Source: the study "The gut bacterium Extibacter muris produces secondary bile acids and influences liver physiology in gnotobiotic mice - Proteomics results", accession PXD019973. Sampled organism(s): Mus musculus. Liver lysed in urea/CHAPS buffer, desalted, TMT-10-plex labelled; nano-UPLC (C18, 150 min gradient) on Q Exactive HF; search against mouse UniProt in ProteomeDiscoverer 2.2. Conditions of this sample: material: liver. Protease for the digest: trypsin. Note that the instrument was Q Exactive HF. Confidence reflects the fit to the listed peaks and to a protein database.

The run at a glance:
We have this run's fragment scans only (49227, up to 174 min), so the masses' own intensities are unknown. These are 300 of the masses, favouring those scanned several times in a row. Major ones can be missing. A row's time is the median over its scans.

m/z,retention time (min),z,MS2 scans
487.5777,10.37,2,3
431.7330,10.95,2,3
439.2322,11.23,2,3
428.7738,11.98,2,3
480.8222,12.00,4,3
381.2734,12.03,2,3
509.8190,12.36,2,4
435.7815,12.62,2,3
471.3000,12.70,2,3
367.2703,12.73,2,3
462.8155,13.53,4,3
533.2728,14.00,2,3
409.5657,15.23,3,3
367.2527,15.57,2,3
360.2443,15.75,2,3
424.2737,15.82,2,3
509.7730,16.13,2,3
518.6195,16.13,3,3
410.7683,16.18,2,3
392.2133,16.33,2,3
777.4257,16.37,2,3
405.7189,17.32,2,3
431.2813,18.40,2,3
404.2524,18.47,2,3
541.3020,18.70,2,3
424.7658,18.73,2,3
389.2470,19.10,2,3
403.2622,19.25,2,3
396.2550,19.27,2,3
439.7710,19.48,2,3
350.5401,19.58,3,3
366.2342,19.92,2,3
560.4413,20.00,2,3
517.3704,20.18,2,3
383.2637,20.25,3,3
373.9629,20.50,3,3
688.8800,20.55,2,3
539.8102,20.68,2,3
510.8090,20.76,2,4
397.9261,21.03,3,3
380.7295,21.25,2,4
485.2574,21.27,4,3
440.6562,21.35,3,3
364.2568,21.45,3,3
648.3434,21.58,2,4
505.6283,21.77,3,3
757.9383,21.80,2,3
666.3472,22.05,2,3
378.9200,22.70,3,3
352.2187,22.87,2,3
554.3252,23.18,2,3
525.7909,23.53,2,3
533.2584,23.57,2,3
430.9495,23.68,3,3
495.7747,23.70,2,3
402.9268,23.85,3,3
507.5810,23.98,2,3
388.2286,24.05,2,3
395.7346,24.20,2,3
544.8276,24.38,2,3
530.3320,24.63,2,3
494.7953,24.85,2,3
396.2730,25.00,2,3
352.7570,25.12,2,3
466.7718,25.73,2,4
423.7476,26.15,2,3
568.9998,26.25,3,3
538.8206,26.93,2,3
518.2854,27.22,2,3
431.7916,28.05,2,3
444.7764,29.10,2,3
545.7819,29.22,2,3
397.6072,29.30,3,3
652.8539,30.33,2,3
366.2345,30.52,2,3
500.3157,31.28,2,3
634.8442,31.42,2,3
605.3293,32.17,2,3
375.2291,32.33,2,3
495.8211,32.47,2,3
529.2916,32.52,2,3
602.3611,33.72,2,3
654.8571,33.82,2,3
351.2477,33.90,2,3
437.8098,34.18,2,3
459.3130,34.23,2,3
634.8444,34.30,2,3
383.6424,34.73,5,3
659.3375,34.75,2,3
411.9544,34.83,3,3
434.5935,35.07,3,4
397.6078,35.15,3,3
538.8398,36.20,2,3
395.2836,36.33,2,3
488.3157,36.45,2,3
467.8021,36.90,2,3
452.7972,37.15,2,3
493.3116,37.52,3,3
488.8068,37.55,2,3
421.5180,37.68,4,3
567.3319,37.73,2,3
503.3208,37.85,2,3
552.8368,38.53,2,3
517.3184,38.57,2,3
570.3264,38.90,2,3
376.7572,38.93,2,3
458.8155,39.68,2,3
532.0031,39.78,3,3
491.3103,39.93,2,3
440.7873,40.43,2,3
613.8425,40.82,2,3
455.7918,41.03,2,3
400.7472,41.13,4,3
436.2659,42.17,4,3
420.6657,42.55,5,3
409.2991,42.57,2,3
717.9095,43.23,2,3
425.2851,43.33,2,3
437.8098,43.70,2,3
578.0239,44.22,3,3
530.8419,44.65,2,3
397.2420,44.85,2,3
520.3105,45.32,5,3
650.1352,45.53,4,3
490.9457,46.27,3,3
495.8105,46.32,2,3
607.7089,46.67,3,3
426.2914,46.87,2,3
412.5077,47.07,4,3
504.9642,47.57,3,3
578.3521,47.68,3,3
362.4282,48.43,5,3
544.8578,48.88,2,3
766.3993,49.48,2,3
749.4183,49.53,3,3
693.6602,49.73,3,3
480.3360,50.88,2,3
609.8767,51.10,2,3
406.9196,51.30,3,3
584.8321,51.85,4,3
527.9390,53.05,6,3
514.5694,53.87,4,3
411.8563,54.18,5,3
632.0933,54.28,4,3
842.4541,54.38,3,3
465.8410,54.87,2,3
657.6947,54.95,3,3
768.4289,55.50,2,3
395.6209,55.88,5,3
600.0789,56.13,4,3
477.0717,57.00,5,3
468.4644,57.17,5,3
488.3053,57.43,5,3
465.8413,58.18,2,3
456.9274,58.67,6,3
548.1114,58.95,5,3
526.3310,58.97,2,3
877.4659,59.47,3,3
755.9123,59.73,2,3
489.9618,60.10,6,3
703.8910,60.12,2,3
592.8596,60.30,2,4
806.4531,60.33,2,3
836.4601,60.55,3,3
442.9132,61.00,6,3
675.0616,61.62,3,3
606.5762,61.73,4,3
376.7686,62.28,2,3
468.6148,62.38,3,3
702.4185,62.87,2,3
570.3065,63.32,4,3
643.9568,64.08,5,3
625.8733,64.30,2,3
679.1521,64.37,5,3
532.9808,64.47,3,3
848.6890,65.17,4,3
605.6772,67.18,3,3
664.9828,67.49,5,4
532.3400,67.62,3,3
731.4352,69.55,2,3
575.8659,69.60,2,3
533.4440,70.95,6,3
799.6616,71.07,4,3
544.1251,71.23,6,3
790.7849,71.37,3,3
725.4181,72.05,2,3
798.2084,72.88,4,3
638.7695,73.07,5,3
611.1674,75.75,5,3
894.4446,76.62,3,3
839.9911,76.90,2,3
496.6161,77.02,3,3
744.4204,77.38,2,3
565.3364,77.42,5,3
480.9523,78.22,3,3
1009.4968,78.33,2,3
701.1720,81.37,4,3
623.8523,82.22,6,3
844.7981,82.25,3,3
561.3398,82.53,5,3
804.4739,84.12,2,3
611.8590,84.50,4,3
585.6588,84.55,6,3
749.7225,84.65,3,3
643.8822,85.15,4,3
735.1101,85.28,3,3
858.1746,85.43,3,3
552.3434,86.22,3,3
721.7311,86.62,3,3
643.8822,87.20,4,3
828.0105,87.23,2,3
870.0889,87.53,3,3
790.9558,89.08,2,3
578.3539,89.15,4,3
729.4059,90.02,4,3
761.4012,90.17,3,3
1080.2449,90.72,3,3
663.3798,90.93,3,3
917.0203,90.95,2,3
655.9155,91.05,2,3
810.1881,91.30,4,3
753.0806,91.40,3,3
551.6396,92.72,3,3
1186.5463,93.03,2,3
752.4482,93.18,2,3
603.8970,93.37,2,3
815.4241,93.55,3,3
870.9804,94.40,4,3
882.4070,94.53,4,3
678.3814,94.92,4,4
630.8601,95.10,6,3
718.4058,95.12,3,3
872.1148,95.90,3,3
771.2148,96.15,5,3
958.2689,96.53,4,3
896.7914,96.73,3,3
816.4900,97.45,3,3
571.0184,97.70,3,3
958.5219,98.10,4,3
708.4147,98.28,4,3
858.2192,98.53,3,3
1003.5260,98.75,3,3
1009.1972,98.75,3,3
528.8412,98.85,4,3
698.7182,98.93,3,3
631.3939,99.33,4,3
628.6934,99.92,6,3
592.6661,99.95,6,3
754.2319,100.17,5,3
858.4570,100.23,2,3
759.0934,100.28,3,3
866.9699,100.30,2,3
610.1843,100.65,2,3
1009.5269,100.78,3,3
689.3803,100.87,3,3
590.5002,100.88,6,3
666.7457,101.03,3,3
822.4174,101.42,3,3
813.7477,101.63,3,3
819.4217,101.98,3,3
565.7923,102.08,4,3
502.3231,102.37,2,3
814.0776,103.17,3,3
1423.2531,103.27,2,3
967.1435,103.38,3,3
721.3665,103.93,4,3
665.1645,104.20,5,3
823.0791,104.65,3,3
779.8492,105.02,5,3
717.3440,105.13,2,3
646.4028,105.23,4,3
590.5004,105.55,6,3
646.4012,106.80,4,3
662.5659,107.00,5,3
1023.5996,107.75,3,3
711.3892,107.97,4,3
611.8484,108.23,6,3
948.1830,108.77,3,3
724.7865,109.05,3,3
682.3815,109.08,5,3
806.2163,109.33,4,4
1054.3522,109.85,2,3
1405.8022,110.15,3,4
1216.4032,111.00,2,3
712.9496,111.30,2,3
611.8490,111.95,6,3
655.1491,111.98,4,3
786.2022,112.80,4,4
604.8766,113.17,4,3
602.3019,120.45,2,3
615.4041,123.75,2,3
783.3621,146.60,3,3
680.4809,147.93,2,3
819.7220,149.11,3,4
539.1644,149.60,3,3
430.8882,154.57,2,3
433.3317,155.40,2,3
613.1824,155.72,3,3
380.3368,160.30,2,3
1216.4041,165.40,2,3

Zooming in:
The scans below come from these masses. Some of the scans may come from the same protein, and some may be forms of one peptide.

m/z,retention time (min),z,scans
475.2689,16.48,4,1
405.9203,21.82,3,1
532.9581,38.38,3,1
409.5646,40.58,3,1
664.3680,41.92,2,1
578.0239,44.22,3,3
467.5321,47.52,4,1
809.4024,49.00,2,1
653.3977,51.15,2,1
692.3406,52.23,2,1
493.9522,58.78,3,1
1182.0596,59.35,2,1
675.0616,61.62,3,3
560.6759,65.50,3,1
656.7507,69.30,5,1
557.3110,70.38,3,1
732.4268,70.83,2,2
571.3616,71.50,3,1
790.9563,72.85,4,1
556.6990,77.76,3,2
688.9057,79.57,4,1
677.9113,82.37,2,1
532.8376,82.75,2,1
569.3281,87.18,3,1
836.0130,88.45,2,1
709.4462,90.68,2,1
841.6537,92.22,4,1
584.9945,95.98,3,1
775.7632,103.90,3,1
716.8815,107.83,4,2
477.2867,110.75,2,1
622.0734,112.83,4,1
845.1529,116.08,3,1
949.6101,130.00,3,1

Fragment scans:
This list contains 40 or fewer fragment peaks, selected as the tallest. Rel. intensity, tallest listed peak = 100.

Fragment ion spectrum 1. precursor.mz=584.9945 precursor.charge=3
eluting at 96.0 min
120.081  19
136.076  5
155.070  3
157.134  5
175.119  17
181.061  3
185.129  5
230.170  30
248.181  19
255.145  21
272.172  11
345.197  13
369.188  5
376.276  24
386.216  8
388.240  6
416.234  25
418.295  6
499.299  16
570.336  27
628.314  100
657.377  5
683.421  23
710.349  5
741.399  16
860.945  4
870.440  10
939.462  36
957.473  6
Peptide: [+229.1629]-DAPDIESILALNPR
Match probability: 99%
Protein: Dihydropyrimidine dehydrogenase [NADP(+)] (Dpyd, Q8CHR6)
Peak annotations:
mz,ion
157.134,int(LA-CO)
175.119,y1
185.129,int(LA)
230.170,whole tag
255.145,y2-NH3
272.172,y2
345.197,b1
369.188,y3-NH3
386.216,y3
388.240,a2
416.234,b2
499.299,y4
570.336,y5
628.314,b4
683.421,y6
741.399,b5
870.440,b6
939.462,b7-H2O
957.473,b7

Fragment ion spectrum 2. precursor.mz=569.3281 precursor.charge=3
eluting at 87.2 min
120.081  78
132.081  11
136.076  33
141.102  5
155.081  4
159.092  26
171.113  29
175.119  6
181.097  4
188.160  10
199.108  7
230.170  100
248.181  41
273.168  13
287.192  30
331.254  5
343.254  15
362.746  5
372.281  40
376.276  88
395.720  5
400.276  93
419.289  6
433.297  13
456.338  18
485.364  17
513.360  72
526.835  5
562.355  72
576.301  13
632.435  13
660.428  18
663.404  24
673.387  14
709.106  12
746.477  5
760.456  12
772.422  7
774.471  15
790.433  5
Peptide: [+229.1629]-GIIFNN[+0.9840]GPTWK[+229.1629]
Match probability: 90%
Protein: Cytochrome P450 2E1 (Cyp2e1, Q05421)
Peak annotations:
mz,ion
120.081,F immonium
155.081,int(GP)
159.092,W immonium
171.113,int(PT-CO)
181.097,int(PT-H2O)
199.108,int(PT)
230.170,whole tag
273.168,y2-NH3^2
287.192,b1
372.281,a2
376.276,y1
400.276,b2
485.364,a3
513.360,b3
562.355,y2
632.435,a4
660.428,b4
663.404,y3
746.477,a5
760.456,y4
774.471,b5

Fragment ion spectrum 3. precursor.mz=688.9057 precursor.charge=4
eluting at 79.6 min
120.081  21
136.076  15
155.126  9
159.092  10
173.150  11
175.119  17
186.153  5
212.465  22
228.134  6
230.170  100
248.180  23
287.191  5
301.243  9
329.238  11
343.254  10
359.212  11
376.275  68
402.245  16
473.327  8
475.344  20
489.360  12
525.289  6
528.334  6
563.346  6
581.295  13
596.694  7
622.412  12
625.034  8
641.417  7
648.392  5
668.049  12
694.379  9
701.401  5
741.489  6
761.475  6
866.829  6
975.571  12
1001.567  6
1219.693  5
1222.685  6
Peptide: [+229.1629]-EIEK[+229.1629]K[+229.1629]LEEEGEQFVK[+229.1629] selected as M+1
Match probability: 90%
Protein: Sterol carrier protein 2 (Scp2, P32020)
Peak annotations:
mz,ion
120.081,F immonium
230.170,whole tag
359.212,b1
376.275,y1
475.344,y2
622.412,y3
625.034,b10^3
668.049,b11^3
1001.567,b11^2

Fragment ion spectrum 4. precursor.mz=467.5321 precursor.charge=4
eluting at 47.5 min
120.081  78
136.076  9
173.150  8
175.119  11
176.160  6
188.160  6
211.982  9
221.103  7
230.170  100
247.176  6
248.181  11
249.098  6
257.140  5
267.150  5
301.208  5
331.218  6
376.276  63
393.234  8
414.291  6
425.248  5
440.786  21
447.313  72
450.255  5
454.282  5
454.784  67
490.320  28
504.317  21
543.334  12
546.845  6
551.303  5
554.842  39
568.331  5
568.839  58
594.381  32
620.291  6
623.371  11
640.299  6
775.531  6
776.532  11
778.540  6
Peptide: [+229.1629]-YGTK[+229.1629]VEHFAK[+229.1629]
Match probability: 99%
Protein: Sterol carrier protein 2 (Scp2, P32020)
Peak annotations:
mz,ion
120.081,F immonium
136.076,Y immonium
230.170,whole tag
376.276,y1
393.234,b1
425.248,b7^3
447.313,y2
450.255,b2
454.784,b4^2
504.317,b5^2
551.303,b3
568.839,b6^2
594.381,y3

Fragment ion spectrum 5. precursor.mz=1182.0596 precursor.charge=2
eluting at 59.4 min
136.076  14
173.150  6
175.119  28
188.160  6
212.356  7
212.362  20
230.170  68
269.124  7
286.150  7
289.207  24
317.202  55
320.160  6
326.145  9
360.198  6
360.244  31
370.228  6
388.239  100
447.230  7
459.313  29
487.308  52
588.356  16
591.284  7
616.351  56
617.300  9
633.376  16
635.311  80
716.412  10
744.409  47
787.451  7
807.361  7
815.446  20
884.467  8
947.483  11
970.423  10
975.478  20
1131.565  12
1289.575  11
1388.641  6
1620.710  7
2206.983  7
Peptide: [+229.1629]-SAVEQAC[+57.0215]VGYVYGDSTSGQR
Match probability: 99%
Protein: Sterol carrier protein 2 (Scp2, P32020)
Peak annotations:
mz,ion
136.076,Y immonium
175.119,y1
230.170,whole tag
286.150,y2-NH3
289.207,a1
317.202,b1
320.160,int(VGY)
360.198,y3
360.244,a2
370.228,b2-H2O
388.239,b2
447.230,y4
459.313,a3
487.308,b3
588.356,a4
616.351,b4
617.300,y6-H2O
635.311,y6
716.412,a5
744.409,b5
787.451,a6
807.361,y8
815.446,b6
947.483,a7
970.423,y9
975.478,b7
1131.565,b9
1289.575,y12
1388.641,y13

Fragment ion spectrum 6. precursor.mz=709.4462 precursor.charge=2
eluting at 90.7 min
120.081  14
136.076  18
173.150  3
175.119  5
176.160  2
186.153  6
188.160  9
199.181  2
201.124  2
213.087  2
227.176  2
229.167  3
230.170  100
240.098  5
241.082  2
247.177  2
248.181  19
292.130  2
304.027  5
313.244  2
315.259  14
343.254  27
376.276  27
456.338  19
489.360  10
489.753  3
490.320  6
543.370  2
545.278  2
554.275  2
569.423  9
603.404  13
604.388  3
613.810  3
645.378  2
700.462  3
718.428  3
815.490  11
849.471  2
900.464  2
Peptide: [+229.1629]-ILLMDLNK[+229.1629]
Match probability: 99%
Protein: Serum paraoxonase/arylesterase 1 (Pon1, P52430)
Peak annotations:
mz,ion
230.170,whole tag
315.259,a1
343.254,b1
376.276,y1
456.338,b2
490.320,y2
569.423,b3
603.404,y3
700.462,b4
718.428,y4
815.490,b5
849.471,y5

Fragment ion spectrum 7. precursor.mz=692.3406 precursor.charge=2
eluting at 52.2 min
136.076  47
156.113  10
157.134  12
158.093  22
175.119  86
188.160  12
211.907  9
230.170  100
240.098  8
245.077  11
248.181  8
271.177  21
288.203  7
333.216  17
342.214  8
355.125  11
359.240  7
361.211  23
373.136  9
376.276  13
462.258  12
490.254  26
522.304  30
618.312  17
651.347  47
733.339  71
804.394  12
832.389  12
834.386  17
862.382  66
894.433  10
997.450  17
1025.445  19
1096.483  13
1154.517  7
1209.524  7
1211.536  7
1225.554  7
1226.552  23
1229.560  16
Peptide: [+229.1629]-MEQDEYALR
Match probability: 99%
Protein: Trifunctional enzyme subunit beta, mitochondrial (Hadhb, Q99JY0)
Peak annotations:
mz,ion
136.076,Y immonium
158.093,y1-NH3
175.119,y1
230.170,whole tag
245.077,int(DE)
271.177,y2-NH3
288.203,y2
333.216,a1
342.214,y3-NH3
355.125,int(EQD-H2O)
359.240,y3
361.211,b1
373.136,int(EQD)
462.258,a2
490.254,b2
522.304,y4
618.312,b3
651.347,y5
733.339,b4
834.386,a5
862.382,b5
894.433,y7
997.450,a6
1025.445,b6
1096.483,b7

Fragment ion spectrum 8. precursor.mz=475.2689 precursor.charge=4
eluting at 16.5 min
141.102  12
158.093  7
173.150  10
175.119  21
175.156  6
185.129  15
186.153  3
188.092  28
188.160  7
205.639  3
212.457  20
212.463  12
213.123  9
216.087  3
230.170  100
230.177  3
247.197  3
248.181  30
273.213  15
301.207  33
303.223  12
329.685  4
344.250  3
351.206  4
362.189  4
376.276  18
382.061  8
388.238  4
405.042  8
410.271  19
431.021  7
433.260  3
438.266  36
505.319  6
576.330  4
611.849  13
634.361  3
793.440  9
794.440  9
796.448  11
Peptide: [+229.1629]-AHHTAC[+57.0215]K[+229.1629]EEK[+229.1629]
Match probability: 99%
Protein: Protein kinase C and casein kinase substrate in neurons protein 2 (Pacsin2, Q9WVE8)
Peak annotations:
mz,ion
230.170,whole tag
273.213,a1
301.207,b1
329.685,b4-H2O^2
376.276,y1
410.271,a2
438.266,b2
505.319,y2
576.330,y5^2
611.849,y6^2
634.361,y3

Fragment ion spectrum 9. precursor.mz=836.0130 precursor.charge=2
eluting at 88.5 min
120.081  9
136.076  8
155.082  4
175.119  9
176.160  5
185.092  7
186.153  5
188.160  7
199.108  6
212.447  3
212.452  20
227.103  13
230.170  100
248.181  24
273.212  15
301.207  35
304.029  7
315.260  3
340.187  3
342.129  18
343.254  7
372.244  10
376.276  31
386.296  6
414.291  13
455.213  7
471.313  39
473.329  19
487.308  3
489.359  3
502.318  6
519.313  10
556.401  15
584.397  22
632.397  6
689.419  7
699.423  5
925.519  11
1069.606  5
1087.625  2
Peptide: [+229.1629]-AAFIGIGLPEPK[+229.1629]
Match probability: 99%
Protein: Dihydropyrimidine dehydrogenase [NADP(+)] (Dpyd, Q8CHR6)
Peak annotations:
mz,ion
120.081,F immonium
230.170,whole tag
273.212,a1
301.207,b1
340.187,int(LPE)
372.244,b2
376.276,y1
473.329,y2
519.313,b3
632.397,b4
689.419,b5
699.423,y4

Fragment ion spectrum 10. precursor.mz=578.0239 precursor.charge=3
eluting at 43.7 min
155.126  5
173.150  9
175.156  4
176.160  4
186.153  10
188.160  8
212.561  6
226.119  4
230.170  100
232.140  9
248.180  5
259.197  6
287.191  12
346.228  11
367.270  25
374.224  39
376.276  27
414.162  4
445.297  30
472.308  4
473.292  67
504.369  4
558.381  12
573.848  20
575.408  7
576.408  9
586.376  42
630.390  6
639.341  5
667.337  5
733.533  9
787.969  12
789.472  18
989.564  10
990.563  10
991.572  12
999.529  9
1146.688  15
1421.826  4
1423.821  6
Peptide: [+229.1629]-GSVLPNSDK[+229.1629]K[+229.1629]
Match probability: 99%
Protein: Sterol carrier protein 2 (Scp2, P32020)
Peak annotations:
mz,ion
230.170,whole tag
259.197,a1
287.191,b1
346.228,a2
367.270,y2^2
374.224,b2
376.276,y1
414.162,int(PNSD)
445.297,a3
473.292,b3
558.381,a4
573.848,y6^2
586.376,b4
630.390,y7^2
733.533,y2
999.529,b8
1146.688,y6

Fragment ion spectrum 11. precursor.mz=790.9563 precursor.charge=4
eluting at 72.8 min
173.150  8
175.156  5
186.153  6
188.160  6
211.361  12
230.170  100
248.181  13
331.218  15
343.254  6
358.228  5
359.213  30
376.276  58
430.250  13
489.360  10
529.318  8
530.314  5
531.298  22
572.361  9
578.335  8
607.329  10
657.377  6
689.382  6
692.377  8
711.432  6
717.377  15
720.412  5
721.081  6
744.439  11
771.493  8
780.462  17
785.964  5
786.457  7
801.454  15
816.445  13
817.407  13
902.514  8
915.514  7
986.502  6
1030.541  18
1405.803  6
Peptide: [+229.1629]-EATWVVDVK[+229.1629]N[+0.9840]GK[+229.1629]GSVLPNSDK[+229.1629]
Match probability: 90%
Protein: Sterol carrier protein 2 (Scp2, P32020)
Peak annotations:
mz,ion
230.170,whole tag
331.218,a1
359.213,b1
376.276,y1
430.250,b2
530.314,int(K[+229.1629]N[+0.9840]G)
531.298,b3
572.361,int(DVK[+229.1629])
578.335,y3
689.382,a4
692.377,y4
717.377,b4
780.462,y11^2
786.457,parent-H2O^4
801.454,b10^2
816.445,b5
902.514,y6
915.514,b6
1030.541,b7

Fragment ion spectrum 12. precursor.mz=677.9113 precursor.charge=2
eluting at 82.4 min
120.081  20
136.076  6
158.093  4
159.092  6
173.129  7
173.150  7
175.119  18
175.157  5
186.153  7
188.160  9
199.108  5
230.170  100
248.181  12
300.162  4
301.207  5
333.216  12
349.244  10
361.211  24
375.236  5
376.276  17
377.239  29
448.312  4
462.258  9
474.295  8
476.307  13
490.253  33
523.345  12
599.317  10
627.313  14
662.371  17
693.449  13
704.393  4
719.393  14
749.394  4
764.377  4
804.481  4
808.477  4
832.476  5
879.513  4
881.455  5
Peptide: [+229.1629]-FVADGIFK[+229.1629]
Match probability: 99%
Protein: Small ribosomal subunit protein uS3 (Rps3, P62908)
Peak annotations:
mz,ion
120.081,F immonium
230.170,whole tag
349.244,a1
376.276,y1
377.239,b1
448.312,a2
476.307,b2
523.345,y2
662.371,b4
693.449,y4
719.393,b5
804.481,a6
808.477,y5
832.476,b6
879.513,y6

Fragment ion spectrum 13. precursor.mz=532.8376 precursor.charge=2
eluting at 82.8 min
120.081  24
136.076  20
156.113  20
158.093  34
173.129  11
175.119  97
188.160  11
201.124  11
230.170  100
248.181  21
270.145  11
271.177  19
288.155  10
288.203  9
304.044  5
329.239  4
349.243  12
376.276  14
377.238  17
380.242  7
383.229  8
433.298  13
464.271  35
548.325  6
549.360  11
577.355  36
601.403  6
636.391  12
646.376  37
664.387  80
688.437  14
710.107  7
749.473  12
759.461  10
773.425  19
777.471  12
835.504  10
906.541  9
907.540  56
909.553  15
Peptide: [+229.1629]-FSLSILR
Match probability: 99%
Protein: Cytochrome P450 2E1 (Cyp2e1, Q05421)
Peak annotations:
mz,ion
120.081,F immonium
158.093,y1-NH3
173.129,int(SL-CO)
175.119,y1
201.124,int(SL)
230.170,whole tag
270.145,int(SLS-H2O)
271.177,y2-NH3
288.155,int(SLS)
288.203,y2
349.243,a1
377.238,b1
464.271,b2
549.360,a3
577.355,b3
601.403,y5
636.391,a4
646.376,b4-H2O
664.387,b4
688.437,y6
749.473,a5
759.461,b5-H2O
777.471,b5

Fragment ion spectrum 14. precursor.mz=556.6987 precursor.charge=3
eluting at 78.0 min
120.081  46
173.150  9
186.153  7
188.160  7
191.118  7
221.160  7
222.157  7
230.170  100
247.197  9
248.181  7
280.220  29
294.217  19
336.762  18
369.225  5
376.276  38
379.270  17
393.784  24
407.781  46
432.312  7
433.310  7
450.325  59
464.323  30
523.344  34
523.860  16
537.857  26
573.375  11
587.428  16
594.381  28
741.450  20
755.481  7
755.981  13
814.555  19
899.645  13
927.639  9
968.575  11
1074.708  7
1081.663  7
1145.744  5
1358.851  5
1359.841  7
Peptide: [+229.1629]-K[+229.1629]IGGIFAFK[+229.1629]
Match probability: 99%
Protein: Sterol carrier protein 2 (Scp2, P32020)
Peak annotations:
mz,ion
120.081,F immonium
230.170,whole tag
294.217,b1^2
376.276,y1
379.270,b3^2
407.781,b4^2
464.323,b5^2
523.344,y2
537.857,b6^2
573.375,b7^2
587.428,b1
594.381,y3
741.450,y4
814.555,b4
899.645,a5
927.639,b5
968.575,y7
1074.708,b6
1081.663,y8
1145.744,b7

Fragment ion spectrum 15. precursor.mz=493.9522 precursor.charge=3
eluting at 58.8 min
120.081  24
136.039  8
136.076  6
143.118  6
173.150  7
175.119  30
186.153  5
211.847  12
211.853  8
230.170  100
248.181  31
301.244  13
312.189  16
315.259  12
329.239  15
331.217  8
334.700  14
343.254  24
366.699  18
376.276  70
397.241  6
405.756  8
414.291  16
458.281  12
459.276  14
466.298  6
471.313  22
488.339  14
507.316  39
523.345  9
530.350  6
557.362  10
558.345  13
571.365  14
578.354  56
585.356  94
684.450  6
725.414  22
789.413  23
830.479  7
Peptide: [+229.1629]-IAGNM[+15.9949]GLAMK[+229.1629]
Match probability: 99%
Protein: Sterol carrier protein 2 (Scp2, P32020)
Peak annotations:
mz,ion
230.170,whole tag
315.259,a1
343.254,b1
376.276,y1
414.291,b2
471.313,b3
507.316,y2
557.362,a4
578.354,y3
585.356,b4
725.414,b6-CH4SO
789.413,b6

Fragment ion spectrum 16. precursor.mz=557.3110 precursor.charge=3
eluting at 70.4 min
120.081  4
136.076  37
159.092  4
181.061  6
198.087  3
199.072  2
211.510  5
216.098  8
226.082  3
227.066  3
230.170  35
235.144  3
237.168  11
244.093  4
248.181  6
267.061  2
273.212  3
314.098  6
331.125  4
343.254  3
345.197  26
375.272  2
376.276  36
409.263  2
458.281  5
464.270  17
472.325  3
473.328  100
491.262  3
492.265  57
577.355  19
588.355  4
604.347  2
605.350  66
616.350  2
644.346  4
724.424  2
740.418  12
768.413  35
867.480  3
Peptide: [+229.1629]-DFIYVSQDPK[+229.1629]
Match probability: 99%
Protein: Trifunctional enzyme subunit beta, mitochondrial (Hadhb, Q99JY0)
Peak annotations:
mz,ion
120.081,F immonium
136.076,Y immonium
198.087,int(SQ-H2O)
216.098,int(SQ)
230.170,whole tag
237.168,y2^2
244.093,int(QD)
331.125,int(SQD)
345.197,b1
376.276,y1
464.270,a2
473.328,y2
492.265,b2
577.355,a3
588.355,y3
605.350,b3
740.418,a4
768.413,b4
867.480,b5

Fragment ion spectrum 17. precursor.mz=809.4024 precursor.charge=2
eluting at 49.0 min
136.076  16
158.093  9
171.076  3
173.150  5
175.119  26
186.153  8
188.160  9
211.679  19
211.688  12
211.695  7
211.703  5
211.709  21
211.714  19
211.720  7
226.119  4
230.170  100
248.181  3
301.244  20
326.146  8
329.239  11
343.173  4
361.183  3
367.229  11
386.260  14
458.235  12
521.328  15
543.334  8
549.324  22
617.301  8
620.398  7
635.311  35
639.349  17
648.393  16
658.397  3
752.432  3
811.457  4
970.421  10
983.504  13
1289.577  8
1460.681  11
Compared with scan 5, this peptide measures about 745.31 Da lighter. The peaks in common include that scan's y1, y6, y9 and y12. Shifted by that mass: that scan's b9 to 386.260 (b2 here).
Peptide: [+229.1629]-VGYVYGDSTSGQR
Match probability: 90%
Protein: Sterol carrier protein 2 (Scp2, P32020)
Peak annotations:
mz,ion
136.076,Y immonium
158.093,y1-NH3
175.119,y1
230.170,whole tag
301.244,a1
329.239,b1
343.173,y3-NH3
386.260,b2
521.328,a3
549.324,b3
617.301,y6-H2O
620.398,a4
635.311,y6
648.393,b4
811.457,b5
970.421,y9
983.504,b7
1289.577,y12

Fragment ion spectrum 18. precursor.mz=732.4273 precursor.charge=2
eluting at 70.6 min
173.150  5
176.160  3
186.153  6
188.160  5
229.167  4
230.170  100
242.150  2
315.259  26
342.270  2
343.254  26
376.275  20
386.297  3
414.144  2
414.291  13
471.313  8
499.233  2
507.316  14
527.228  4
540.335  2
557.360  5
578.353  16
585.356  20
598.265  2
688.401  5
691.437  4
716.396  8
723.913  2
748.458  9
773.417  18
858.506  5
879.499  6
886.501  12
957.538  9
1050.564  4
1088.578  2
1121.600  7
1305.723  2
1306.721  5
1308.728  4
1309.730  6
Against scan 15, the neutral mass is about 15.99 Da lighter. Recurring here: scan 15's b1, b2, b3, b4, y1, y2 and y3. Shifted by that mass: that scan's b6 to 773.417.
Peptide: [+229.1629]-IAGNMGLAMK[+229.1629]
Match probability: 99%
Protein: Sterol carrier protein 2 (Scp2, P32020)
Peak annotations:
mz,ion
230.170,whole tag
242.150,int(GLA)
315.259,a1
343.254,b1
376.275,y1
386.297,a2
414.291,b2
471.313,b3
507.316,y2
557.360,a4
578.353,y3
585.356,b4
688.401,a5
691.437,y4
716.396,b5
723.913,parent-NH3^2
748.458,y5
773.417,b6
858.506,a7
879.499,y6
886.501,b7
957.538,b8
1050.564,y8
1088.578,b9
1121.600,y9

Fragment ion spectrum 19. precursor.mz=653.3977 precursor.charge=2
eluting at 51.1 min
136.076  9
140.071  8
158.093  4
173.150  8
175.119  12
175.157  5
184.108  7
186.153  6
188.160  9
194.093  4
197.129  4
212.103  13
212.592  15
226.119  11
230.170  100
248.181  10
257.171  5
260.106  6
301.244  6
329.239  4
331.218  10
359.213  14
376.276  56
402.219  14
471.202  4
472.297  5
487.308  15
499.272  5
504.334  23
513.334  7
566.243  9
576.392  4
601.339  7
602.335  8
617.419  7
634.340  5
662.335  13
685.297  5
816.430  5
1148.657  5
Peptide: [+229.1629]-ELEQSIK[+229.1629] selected as M+1
Match probability: 98%
Protein: Protein kinase C and casein kinase substrate in neurons protein 2 (Pacsin2, Q9WVE8)
Peak annotations:
mz,ion
230.170,whole tag
331.218,a1
359.213,b1
376.276,y1
472.297,b2
576.392,y3
601.339,b3
816.430,b5

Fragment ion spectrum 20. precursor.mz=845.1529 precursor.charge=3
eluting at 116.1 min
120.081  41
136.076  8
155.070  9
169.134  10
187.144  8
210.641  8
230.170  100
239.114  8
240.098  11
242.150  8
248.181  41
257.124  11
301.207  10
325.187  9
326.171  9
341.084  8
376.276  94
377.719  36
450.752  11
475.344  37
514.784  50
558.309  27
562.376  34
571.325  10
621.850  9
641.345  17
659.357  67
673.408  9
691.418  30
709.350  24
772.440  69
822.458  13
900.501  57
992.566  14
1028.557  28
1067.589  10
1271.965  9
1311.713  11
Peptide: [+229.1629]-AQETLQQLTSVLGLMESVK[+229.1629]
Match probability: 99%
Protein: Perilipin-3 (Plin3, Q9DBG5)
Peak annotations:
mz,ion
230.170,whole tag
242.150,int(LQ)
257.124,int(QQ)
301.207,b1
376.276,y1
475.344,y2
558.309,b3
562.376,y3
641.345,b4-H2O
659.357,b4
673.408,y4-H2O
691.418,y4
772.440,b5
822.458,y5
900.501,b6
992.566,y7
1028.557,b7
1311.713,b10-H2O

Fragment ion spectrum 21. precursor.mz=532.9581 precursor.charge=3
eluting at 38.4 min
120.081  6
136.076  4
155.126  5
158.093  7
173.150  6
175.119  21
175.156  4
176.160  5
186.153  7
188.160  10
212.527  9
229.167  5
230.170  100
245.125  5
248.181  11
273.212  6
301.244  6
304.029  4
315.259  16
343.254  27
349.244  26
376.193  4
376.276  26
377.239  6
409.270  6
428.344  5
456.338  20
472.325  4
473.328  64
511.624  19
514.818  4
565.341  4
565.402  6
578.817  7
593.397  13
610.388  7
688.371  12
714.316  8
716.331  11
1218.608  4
Peptide: [+229.1629]-FM[+15.9949]K[+229.1629]PGGENSR
Match probability: 90%
Protein: Sterol carrier protein 2 (Scp2, P32020)
Peak annotations:
mz,ion
120.081,F immonium
158.093,y1-NH3
175.119,y1
230.170,whole tag
245.125,y2-NH3
349.244,a1
376.193,y3
377.239,b1
511.624,parent-CH4SO^3
716.331,y7

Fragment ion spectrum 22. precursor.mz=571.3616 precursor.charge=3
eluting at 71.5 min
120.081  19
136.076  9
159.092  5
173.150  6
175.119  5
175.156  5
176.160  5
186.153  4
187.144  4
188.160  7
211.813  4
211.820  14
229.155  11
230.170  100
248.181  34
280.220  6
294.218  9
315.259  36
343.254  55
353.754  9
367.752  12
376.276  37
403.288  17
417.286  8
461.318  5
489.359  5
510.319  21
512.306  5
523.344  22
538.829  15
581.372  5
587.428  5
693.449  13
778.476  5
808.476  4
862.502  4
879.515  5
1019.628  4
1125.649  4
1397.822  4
Against scan 12, this peptide measures about 357.25 Da heavier. Recurring here: that scan's y1, y2, y4, y5 and y6. Shifted by that mass: scan 12's b4 to 1019.628 (b5 here).
Peptide: [+229.1629]-K[+229.1629]FVADGIFK[+229.1629]
Match probability: 99%
Protein: Small ribosomal subunit protein uS3 (Rps3, P62908)
Peak annotations:
mz,ion
120.081,F immonium
230.170,whole tag
294.218,b1^2
367.752,b2^2
376.276,y1
417.286,b3^2
510.319,b5^2
523.344,y2
538.829,b6^2
587.428,b1
693.449,y4
808.476,y5
879.515,y6
1019.628,b5
1125.649,y8

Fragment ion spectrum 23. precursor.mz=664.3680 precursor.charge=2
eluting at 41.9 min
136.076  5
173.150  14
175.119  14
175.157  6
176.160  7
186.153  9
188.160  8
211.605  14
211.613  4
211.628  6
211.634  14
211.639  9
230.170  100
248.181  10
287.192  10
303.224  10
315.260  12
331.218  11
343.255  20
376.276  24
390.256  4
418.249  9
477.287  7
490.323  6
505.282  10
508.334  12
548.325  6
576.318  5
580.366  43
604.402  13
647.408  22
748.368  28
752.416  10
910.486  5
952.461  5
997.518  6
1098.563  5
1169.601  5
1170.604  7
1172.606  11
Peptide: [+229.1629]-TSSAGDGFK[+229.1629]
Match probability: 99%
Protein: Sterol carrier protein 2 (Scp2, P32020)
Peak annotations:
mz,ion
230.170,whole tag
303.224,a1
331.218,b1
376.276,y1
390.256,a2
418.249,b2
477.287,a3
505.282,b3
548.325,a4
576.318,b4
580.366,y3
748.368,b6
752.416,y5
910.486,y7
952.461,b8
997.518,y8

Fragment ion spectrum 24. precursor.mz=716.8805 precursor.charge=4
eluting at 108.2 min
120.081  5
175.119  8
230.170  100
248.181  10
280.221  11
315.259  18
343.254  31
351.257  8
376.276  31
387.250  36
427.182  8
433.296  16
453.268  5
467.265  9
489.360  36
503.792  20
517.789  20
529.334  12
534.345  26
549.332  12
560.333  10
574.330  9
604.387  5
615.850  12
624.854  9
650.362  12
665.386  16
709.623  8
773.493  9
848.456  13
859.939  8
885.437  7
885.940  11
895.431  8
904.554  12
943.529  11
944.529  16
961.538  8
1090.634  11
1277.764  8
Peptide: [+229.1629]-K[+229.1629]ADC[+57.0215]TITMADSDLLALMTGK[+229.1629] with a sodium ion in place of a proton (+21.982 Da); the site is not settled
Match probability: 90%
Protein: Sterol carrier protein 2 (Scp2, P32020)
Peak annotations:
mz,ion
230.170,whole tag
376.276,y1
387.250,b3^2
433.296,y2
467.265,b4^2
517.789,b5^2
529.334,y8-H2O^2
534.345,y3
574.330,b6^2
615.850,b7-H2O^2
624.854,b7^2
650.362,y10^2
665.386,y4
773.493,b3
895.431,b12^2

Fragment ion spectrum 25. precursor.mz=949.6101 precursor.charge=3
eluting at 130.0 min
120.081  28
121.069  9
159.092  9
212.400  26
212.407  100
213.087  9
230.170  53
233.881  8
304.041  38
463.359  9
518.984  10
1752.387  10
Peptide: not identified

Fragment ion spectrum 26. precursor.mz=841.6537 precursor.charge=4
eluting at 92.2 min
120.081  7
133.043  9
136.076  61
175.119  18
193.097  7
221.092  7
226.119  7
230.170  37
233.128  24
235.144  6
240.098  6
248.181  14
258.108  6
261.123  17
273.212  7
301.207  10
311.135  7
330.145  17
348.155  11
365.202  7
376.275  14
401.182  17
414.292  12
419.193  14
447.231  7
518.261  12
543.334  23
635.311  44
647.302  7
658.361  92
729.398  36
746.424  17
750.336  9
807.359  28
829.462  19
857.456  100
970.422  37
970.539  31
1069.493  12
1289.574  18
Relative to scan 5, this peptide measures about 1000.48 Da heavier. Recurring here: that scan's y1, y4, y6, y8, y9 and y12.
Peptide: [+229.1629]-ALEDAQIPYSAVEQAC[+57.0215]VGYVYGDSTSGQR
Match probability: 99%
Protein: Sterol carrier protein 2 (Scp2, P32020)
Peak annotations:
mz,ion
133.043,C(cam) immonium
136.076,Y immonium
175.119,y1
193.097,int(GY-CO)
221.092,int(GY)
230.170,whole tag
233.128,int(PY-CO)
240.098,int(EQ-H2O)
258.108,int(EQ)
261.123,int(PY)
273.212,a1
301.207,b1
330.145,int(PYS-H2O)
348.155,int(PYS)
414.292,b2
419.193,int(PYSA)
447.231,y4
518.261,int(PYSAV)
543.334,b3
635.311,y6
647.302,int(PYSAVE)
658.361,b4
729.398,b5
750.336,y7
807.359,y8
829.462,a6
857.456,b6
970.422,y9
970.539,b7
1069.493,y10
1289.574,y12

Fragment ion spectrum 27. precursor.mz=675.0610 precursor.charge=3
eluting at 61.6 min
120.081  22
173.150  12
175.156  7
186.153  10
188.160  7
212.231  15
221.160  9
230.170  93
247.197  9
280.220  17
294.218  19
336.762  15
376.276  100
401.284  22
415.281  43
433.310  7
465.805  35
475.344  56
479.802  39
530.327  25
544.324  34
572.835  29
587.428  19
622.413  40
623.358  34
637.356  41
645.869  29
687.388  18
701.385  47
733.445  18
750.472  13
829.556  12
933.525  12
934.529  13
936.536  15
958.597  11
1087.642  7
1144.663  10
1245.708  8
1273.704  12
Peptide: [+229.1629]-K[+229.1629]LEEEGEQFVK[+229.1629]
Match probability: 99%
Protein: Sterol carrier protein 2 (Scp2, P32020)
Peak annotations:
mz,ion
120.081,F immonium
230.170,whole tag
294.218,b1^2
376.276,y1
415.281,b3^2
475.344,y2
479.802,b4^2
544.324,b5^2
572.835,b6^2
587.428,b1
622.413,y3
637.356,b7^2
701.385,b8^2
733.445,y4-NH3
750.472,y4
829.556,b3
936.536,y6
958.597,b4
1087.642,b5
1144.663,b6
1245.708,a7
1273.704,b7

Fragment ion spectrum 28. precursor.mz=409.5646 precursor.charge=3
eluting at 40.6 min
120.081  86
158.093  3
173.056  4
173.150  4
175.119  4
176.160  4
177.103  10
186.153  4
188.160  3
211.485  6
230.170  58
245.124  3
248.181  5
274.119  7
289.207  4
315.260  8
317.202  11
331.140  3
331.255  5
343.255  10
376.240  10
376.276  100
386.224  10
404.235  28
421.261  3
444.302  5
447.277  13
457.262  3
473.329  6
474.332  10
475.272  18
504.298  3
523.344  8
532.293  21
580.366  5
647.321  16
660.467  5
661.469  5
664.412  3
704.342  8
Relative to scan 23, the neutral mass is about 101.05 Da lighter. Recurring here: scan 23's y1 and y3. Shifted by that mass: scan 23's b2 to 317.202 (b1 here), b3 to 404.235 (b2 here), b4 to 475.272 (b3 here), b6 to 647.321 (b5 here).
Peptide: [+229.1629]-SSAGDGFK[+229.1629]
Match probability: 99%
Protein: Sterol carrier protein 2 (Scp2, P32020)
Peak annotations:
mz,ion
120.081,F immonium
173.056,int(GD)
230.170,whole tag
289.207,a1
317.202,b1
376.240,a2
376.276,y1
386.224,b2-H2O
404.235,b2
447.277,a3
457.262,b3-H2O
475.272,b3
504.298,a4
523.344,y2
532.293,b4
580.366,y3
647.321,b5
704.342,b6

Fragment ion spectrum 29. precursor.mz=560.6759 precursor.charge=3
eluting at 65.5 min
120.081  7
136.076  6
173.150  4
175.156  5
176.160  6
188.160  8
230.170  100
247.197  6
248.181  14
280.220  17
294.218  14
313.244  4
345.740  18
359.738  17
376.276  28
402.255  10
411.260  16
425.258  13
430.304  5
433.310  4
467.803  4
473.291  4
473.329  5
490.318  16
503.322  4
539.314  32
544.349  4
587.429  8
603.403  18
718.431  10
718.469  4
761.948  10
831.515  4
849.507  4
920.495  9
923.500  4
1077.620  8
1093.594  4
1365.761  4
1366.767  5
Peptide: [+229.1629]-K[+229.1629]MMLDLNK[+229.1629]
Match probability: 99%
Protein: Trifunctional enzyme subunit beta, mitochondrial (Hadhb, Q99JY0)
Peak annotations:
mz,ion
230.170,whole tag
294.218,b1^2
359.738,b2^2
376.276,y1
425.258,b3^2
473.291,y2-NH3
490.318,y2
539.314,b5^2
587.429,b1
603.403,y3
718.431,y4
718.469,b2
831.515,y5
849.507,b3
1077.620,b5
1093.594,y7

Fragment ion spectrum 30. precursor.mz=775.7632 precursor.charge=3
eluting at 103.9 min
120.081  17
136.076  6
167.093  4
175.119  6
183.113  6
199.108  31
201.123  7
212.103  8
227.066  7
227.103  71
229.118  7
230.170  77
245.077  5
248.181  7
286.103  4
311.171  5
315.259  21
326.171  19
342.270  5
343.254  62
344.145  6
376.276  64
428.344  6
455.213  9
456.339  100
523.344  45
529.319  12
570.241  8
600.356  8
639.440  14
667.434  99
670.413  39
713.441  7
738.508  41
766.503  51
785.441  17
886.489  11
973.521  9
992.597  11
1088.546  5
Peptide: not identified

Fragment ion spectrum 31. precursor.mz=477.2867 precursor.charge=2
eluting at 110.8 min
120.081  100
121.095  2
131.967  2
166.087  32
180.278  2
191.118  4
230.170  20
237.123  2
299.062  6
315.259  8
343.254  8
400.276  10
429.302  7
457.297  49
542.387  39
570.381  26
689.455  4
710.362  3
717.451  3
Peptide: [+229.1629]-IGGIFAF
Match probability: 99%
Protein: Sterol carrier protein 2 (Scp2, P32020)
Peak annotations:
mz,ion
120.081,F immonium
166.087,y1
230.170,whole tag
237.123,y2
315.259,a1
343.254,b1
400.276,b2
429.302,a3
457.297,b3
542.387,a4
570.381,b4
689.455,a5
717.451,b5

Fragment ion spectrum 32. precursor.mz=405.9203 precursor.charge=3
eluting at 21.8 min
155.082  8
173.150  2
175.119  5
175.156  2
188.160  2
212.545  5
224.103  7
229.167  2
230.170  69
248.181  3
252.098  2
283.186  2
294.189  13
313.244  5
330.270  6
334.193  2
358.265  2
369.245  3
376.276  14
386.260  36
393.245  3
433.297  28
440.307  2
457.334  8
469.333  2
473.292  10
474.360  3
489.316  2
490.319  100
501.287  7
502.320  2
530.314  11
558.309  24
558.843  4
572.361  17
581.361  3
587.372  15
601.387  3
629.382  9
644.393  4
Peptide: VK[+229.1629]DGPGGK[+229.1629]
Match probability: 99%
Protein: Sterol carrier protein 2 (Scp2, P32020)
Peak annotations:
mz,ion
155.082,int(GP)
230.170,whole tag
294.189,y4^2
358.265,y1-H2O
376.276,y1
433.297,y2
440.307,b2-NH3
457.334,b2
473.292,y3-NH3
490.319,y3
530.314,int(K[+229.1629]DG)
558.843,y7^2
572.361,b3
587.372,y4
601.387,a4
629.382,b4
644.393,y5

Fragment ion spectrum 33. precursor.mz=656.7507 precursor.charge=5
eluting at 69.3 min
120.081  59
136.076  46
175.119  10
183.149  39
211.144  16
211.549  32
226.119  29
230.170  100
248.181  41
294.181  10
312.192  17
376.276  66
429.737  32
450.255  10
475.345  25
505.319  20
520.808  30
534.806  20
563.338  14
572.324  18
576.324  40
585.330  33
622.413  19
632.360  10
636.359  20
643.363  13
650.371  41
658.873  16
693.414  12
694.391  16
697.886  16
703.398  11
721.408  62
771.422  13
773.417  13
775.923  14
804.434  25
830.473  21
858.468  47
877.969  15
Peptide: [+229.1629]-YGLSAHPITPQMFGYAGK[+229.1629]EHMEK[+229.1629]
Match probability: 99%
Protein: Sterol carrier protein 2 (Scp2, P32020)
Peak annotations:
mz,ion
120.081,F immonium
136.076,Y immonium
183.149,int(PI-CO)
211.144,int(PI)
226.119,int(PQ)
230.170,whole tag
294.181,int(PIT-H2O)
312.192,int(PIT)
376.276,y1
429.737,b6^2
450.255,b2
505.319,y2
534.806,b8^2
563.338,b3
576.324,b9-H2O^2
585.330,b9^2
632.360,b4-H2O
636.359,y3
650.371,b4
658.873,y7^2
693.414,a5
694.391,y8^2
697.886,b11^2
703.398,b5-H2O
721.408,b5
773.417,y4
775.923,y9^2
804.434,y10^2
830.473,a6
858.468,b6
877.969,y11^2

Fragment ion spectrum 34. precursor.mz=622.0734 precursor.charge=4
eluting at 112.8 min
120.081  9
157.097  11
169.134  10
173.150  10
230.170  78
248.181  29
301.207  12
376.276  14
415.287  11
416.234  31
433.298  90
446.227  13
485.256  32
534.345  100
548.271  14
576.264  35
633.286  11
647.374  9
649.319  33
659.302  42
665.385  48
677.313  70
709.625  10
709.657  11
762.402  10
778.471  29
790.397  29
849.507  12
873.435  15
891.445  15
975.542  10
Against scan 24, this peptide measures about 379.23 Da lighter. Shared peaks include that scan's y1, y2, y3 and y4.
Peptide: [+229.1629]-ADC[+57.0215]TITMADSDLLALMTGK[+229.1629]
Match probability: 99%
Protein: Sterol carrier protein 2 (Scp2, P32020)
Peak annotations:
mz,ion
230.170,whole tag
301.207,b1
376.276,y1
415.287,y2-H2O
416.234,b2
433.298,y2
534.345,y3
548.271,a3
576.264,b3
647.374,y4-H2O
649.319,a4
659.302,b4-H2O
665.385,y4
677.313,b4
762.402,a5
778.471,y5
790.397,b5
849.507,y6
873.435,b6-H2O
891.445,b6

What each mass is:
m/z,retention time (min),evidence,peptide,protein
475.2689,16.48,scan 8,[+229.1629]-AHHTAC[+57.0215]K[+229.1629]EEK[+229.1629],Pacsin2
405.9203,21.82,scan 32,VK[+229.1629]DGPGGK[+229.1629],Scp2
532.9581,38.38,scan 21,[+229.1629]-FM[+15.9949]K[+229.1629]PGGENSR,Scp2
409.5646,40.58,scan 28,[+229.1629]-SSAGDGFK[+229.1629],Scp2
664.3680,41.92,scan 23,[+229.1629]-TSSAGDGFK[+229.1629],Scp2
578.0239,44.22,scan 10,[+229.1629]-GSVLPNSDK[+229.1629]K[+229.1629],Scp2
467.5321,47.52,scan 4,[+229.1629]-YGTK[+229.1629]VEHFAK[+229.1629],Scp2
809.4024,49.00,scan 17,[+229.1629]-VGYVYGDSTSGQR,Scp2
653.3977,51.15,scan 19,[+229.1629]-ELEQSIK[+229.1629] selected as M+1,Pacsin2
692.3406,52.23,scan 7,[+229.1629]-MEQDEYALR,Hadhb
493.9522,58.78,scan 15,[+229.1629]-IAGNM[+15.9949]GLAMK[+229.1629],Scp2
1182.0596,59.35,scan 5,[+229.1629]-SAVEQAC[+57.0215]VGYVYGDSTSGQR,Scp2
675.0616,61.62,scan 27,[+229.1629]-K[+229.1629]LEEEGEQFVK[+229.1629],Scp2
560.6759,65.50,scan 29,[+229.1629]-K[+229.1629]MMLDLNK[+229.1629],Hadhb
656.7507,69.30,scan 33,[+229.1629]-YGLSAHPITPQMFGYAGK[+229.1629]EHMEK[+229.1629],Scp2
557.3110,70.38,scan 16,[+229.1629]-DFIYVSQDPK[+229.1629],Hadhb
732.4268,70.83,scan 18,[+229.1629]-IAGNMGLAMK[+229.1629],Scp2
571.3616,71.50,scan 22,[+229.1629]-K[+229.1629]FVADGIFK[+229.1629],Rps3
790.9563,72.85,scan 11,[+229.1629]-EATWVVDVK[+229.1629]N[+0.9840]GK[+229.1629]GSVLPNSDK[+229.1629],Scp2
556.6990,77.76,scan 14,[+229.1629]-K[+229.1629]IGGIFAFK[+229.1629],Scp2
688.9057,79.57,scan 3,[+229.1629]-EIEK[+229.1629]K[+229.1629]LEEEGEQFVK[+229.1629] selected as M+1,Scp2
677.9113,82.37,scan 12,[+229.1629]-FVADGIFK[+229.1629],Rps3
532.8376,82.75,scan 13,[+229.1629]-FSLSILR,Cyp2e1
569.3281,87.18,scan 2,[+229.1629]-GIIFNN[+0.9840]GPTWK[+229.1629],Cyp2e1
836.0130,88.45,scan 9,[+229.1629]-AAFIGIGLPEPK[+229.1629],Dpyd
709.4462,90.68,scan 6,[+229.1629]-ILLMDLNK[+229.1629],Pon1
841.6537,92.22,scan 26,[+229.1629]-ALEDAQIPYSAVEQAC[+57.0215]VGYVYGDSTSGQR,Scp2
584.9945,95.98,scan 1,[+229.1629]-DAPDIESILALNPR,Dpyd
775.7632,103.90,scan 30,unassigned,-
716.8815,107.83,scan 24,"[+229.1629]-K[+229.1629]ADC[+57.0215]TITMADSDLLALMTGK[+229.1629] plus a sodium ion in place of a proton (+21.982 Da), site not determined",Scp2
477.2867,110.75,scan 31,[+229.1629]-IGGIFAF,Scp2
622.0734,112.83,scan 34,[+229.1629]-ADC[+57.0215]TITMADSDLLALMTGK[+229.1629],Scp2
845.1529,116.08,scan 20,[+229.1629]-AQETLQQLTSVLGLMESVK[+229.1629],Plin3
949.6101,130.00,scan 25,unassigned,-

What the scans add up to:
- Scans 1 and 9: 2 peptides of Dihydropyrimidine dehydrogenase [NADP(+)] (Dpyd, Q8CHR6). These scans cover residues 8-21 and 278-289 of its 1025 residues.
- Scans 2 and 13: 2 peptides of Cytochrome P450 2E1 (Cyp2e1, Q05421). These scans cover residues 113-123 and 128-134 of its 493 residues.
- Scans 3, 4, 5, 10, 11, 14, 15, 17, 18, 21, 23, 24, 26, 27, 28, 31, 32, 33 and 34: 18 peptides of Sterol carrier protein 2 (Scp2, P32020). These scans cover residues 24-33, 46-74, 151-183, 424-432, 439-511 and 525-534 of its 547 residues.
- Scans 7, 16 and 29: 3 peptides of Trifunctional enzyme subunit beta, mitochondrial (Hadhb, Q99JY0). These scans cover residues 182-189, 240-248 and 340-349 of its 475 residues.
- Scans 8 and 19: 2 peptides of Protein kinase C and casein kinase substrate in neurons protein 2 (Pacsin2, Q9WVE8). These scans cover residues 158-167 and 269-275 of its 486 residues.
- Scans 12 and 22: 2 peptides of Small ribosomal subunit protein uS3 (Rps3, P62908). These scans cover residues 10-18 of its 243 residues.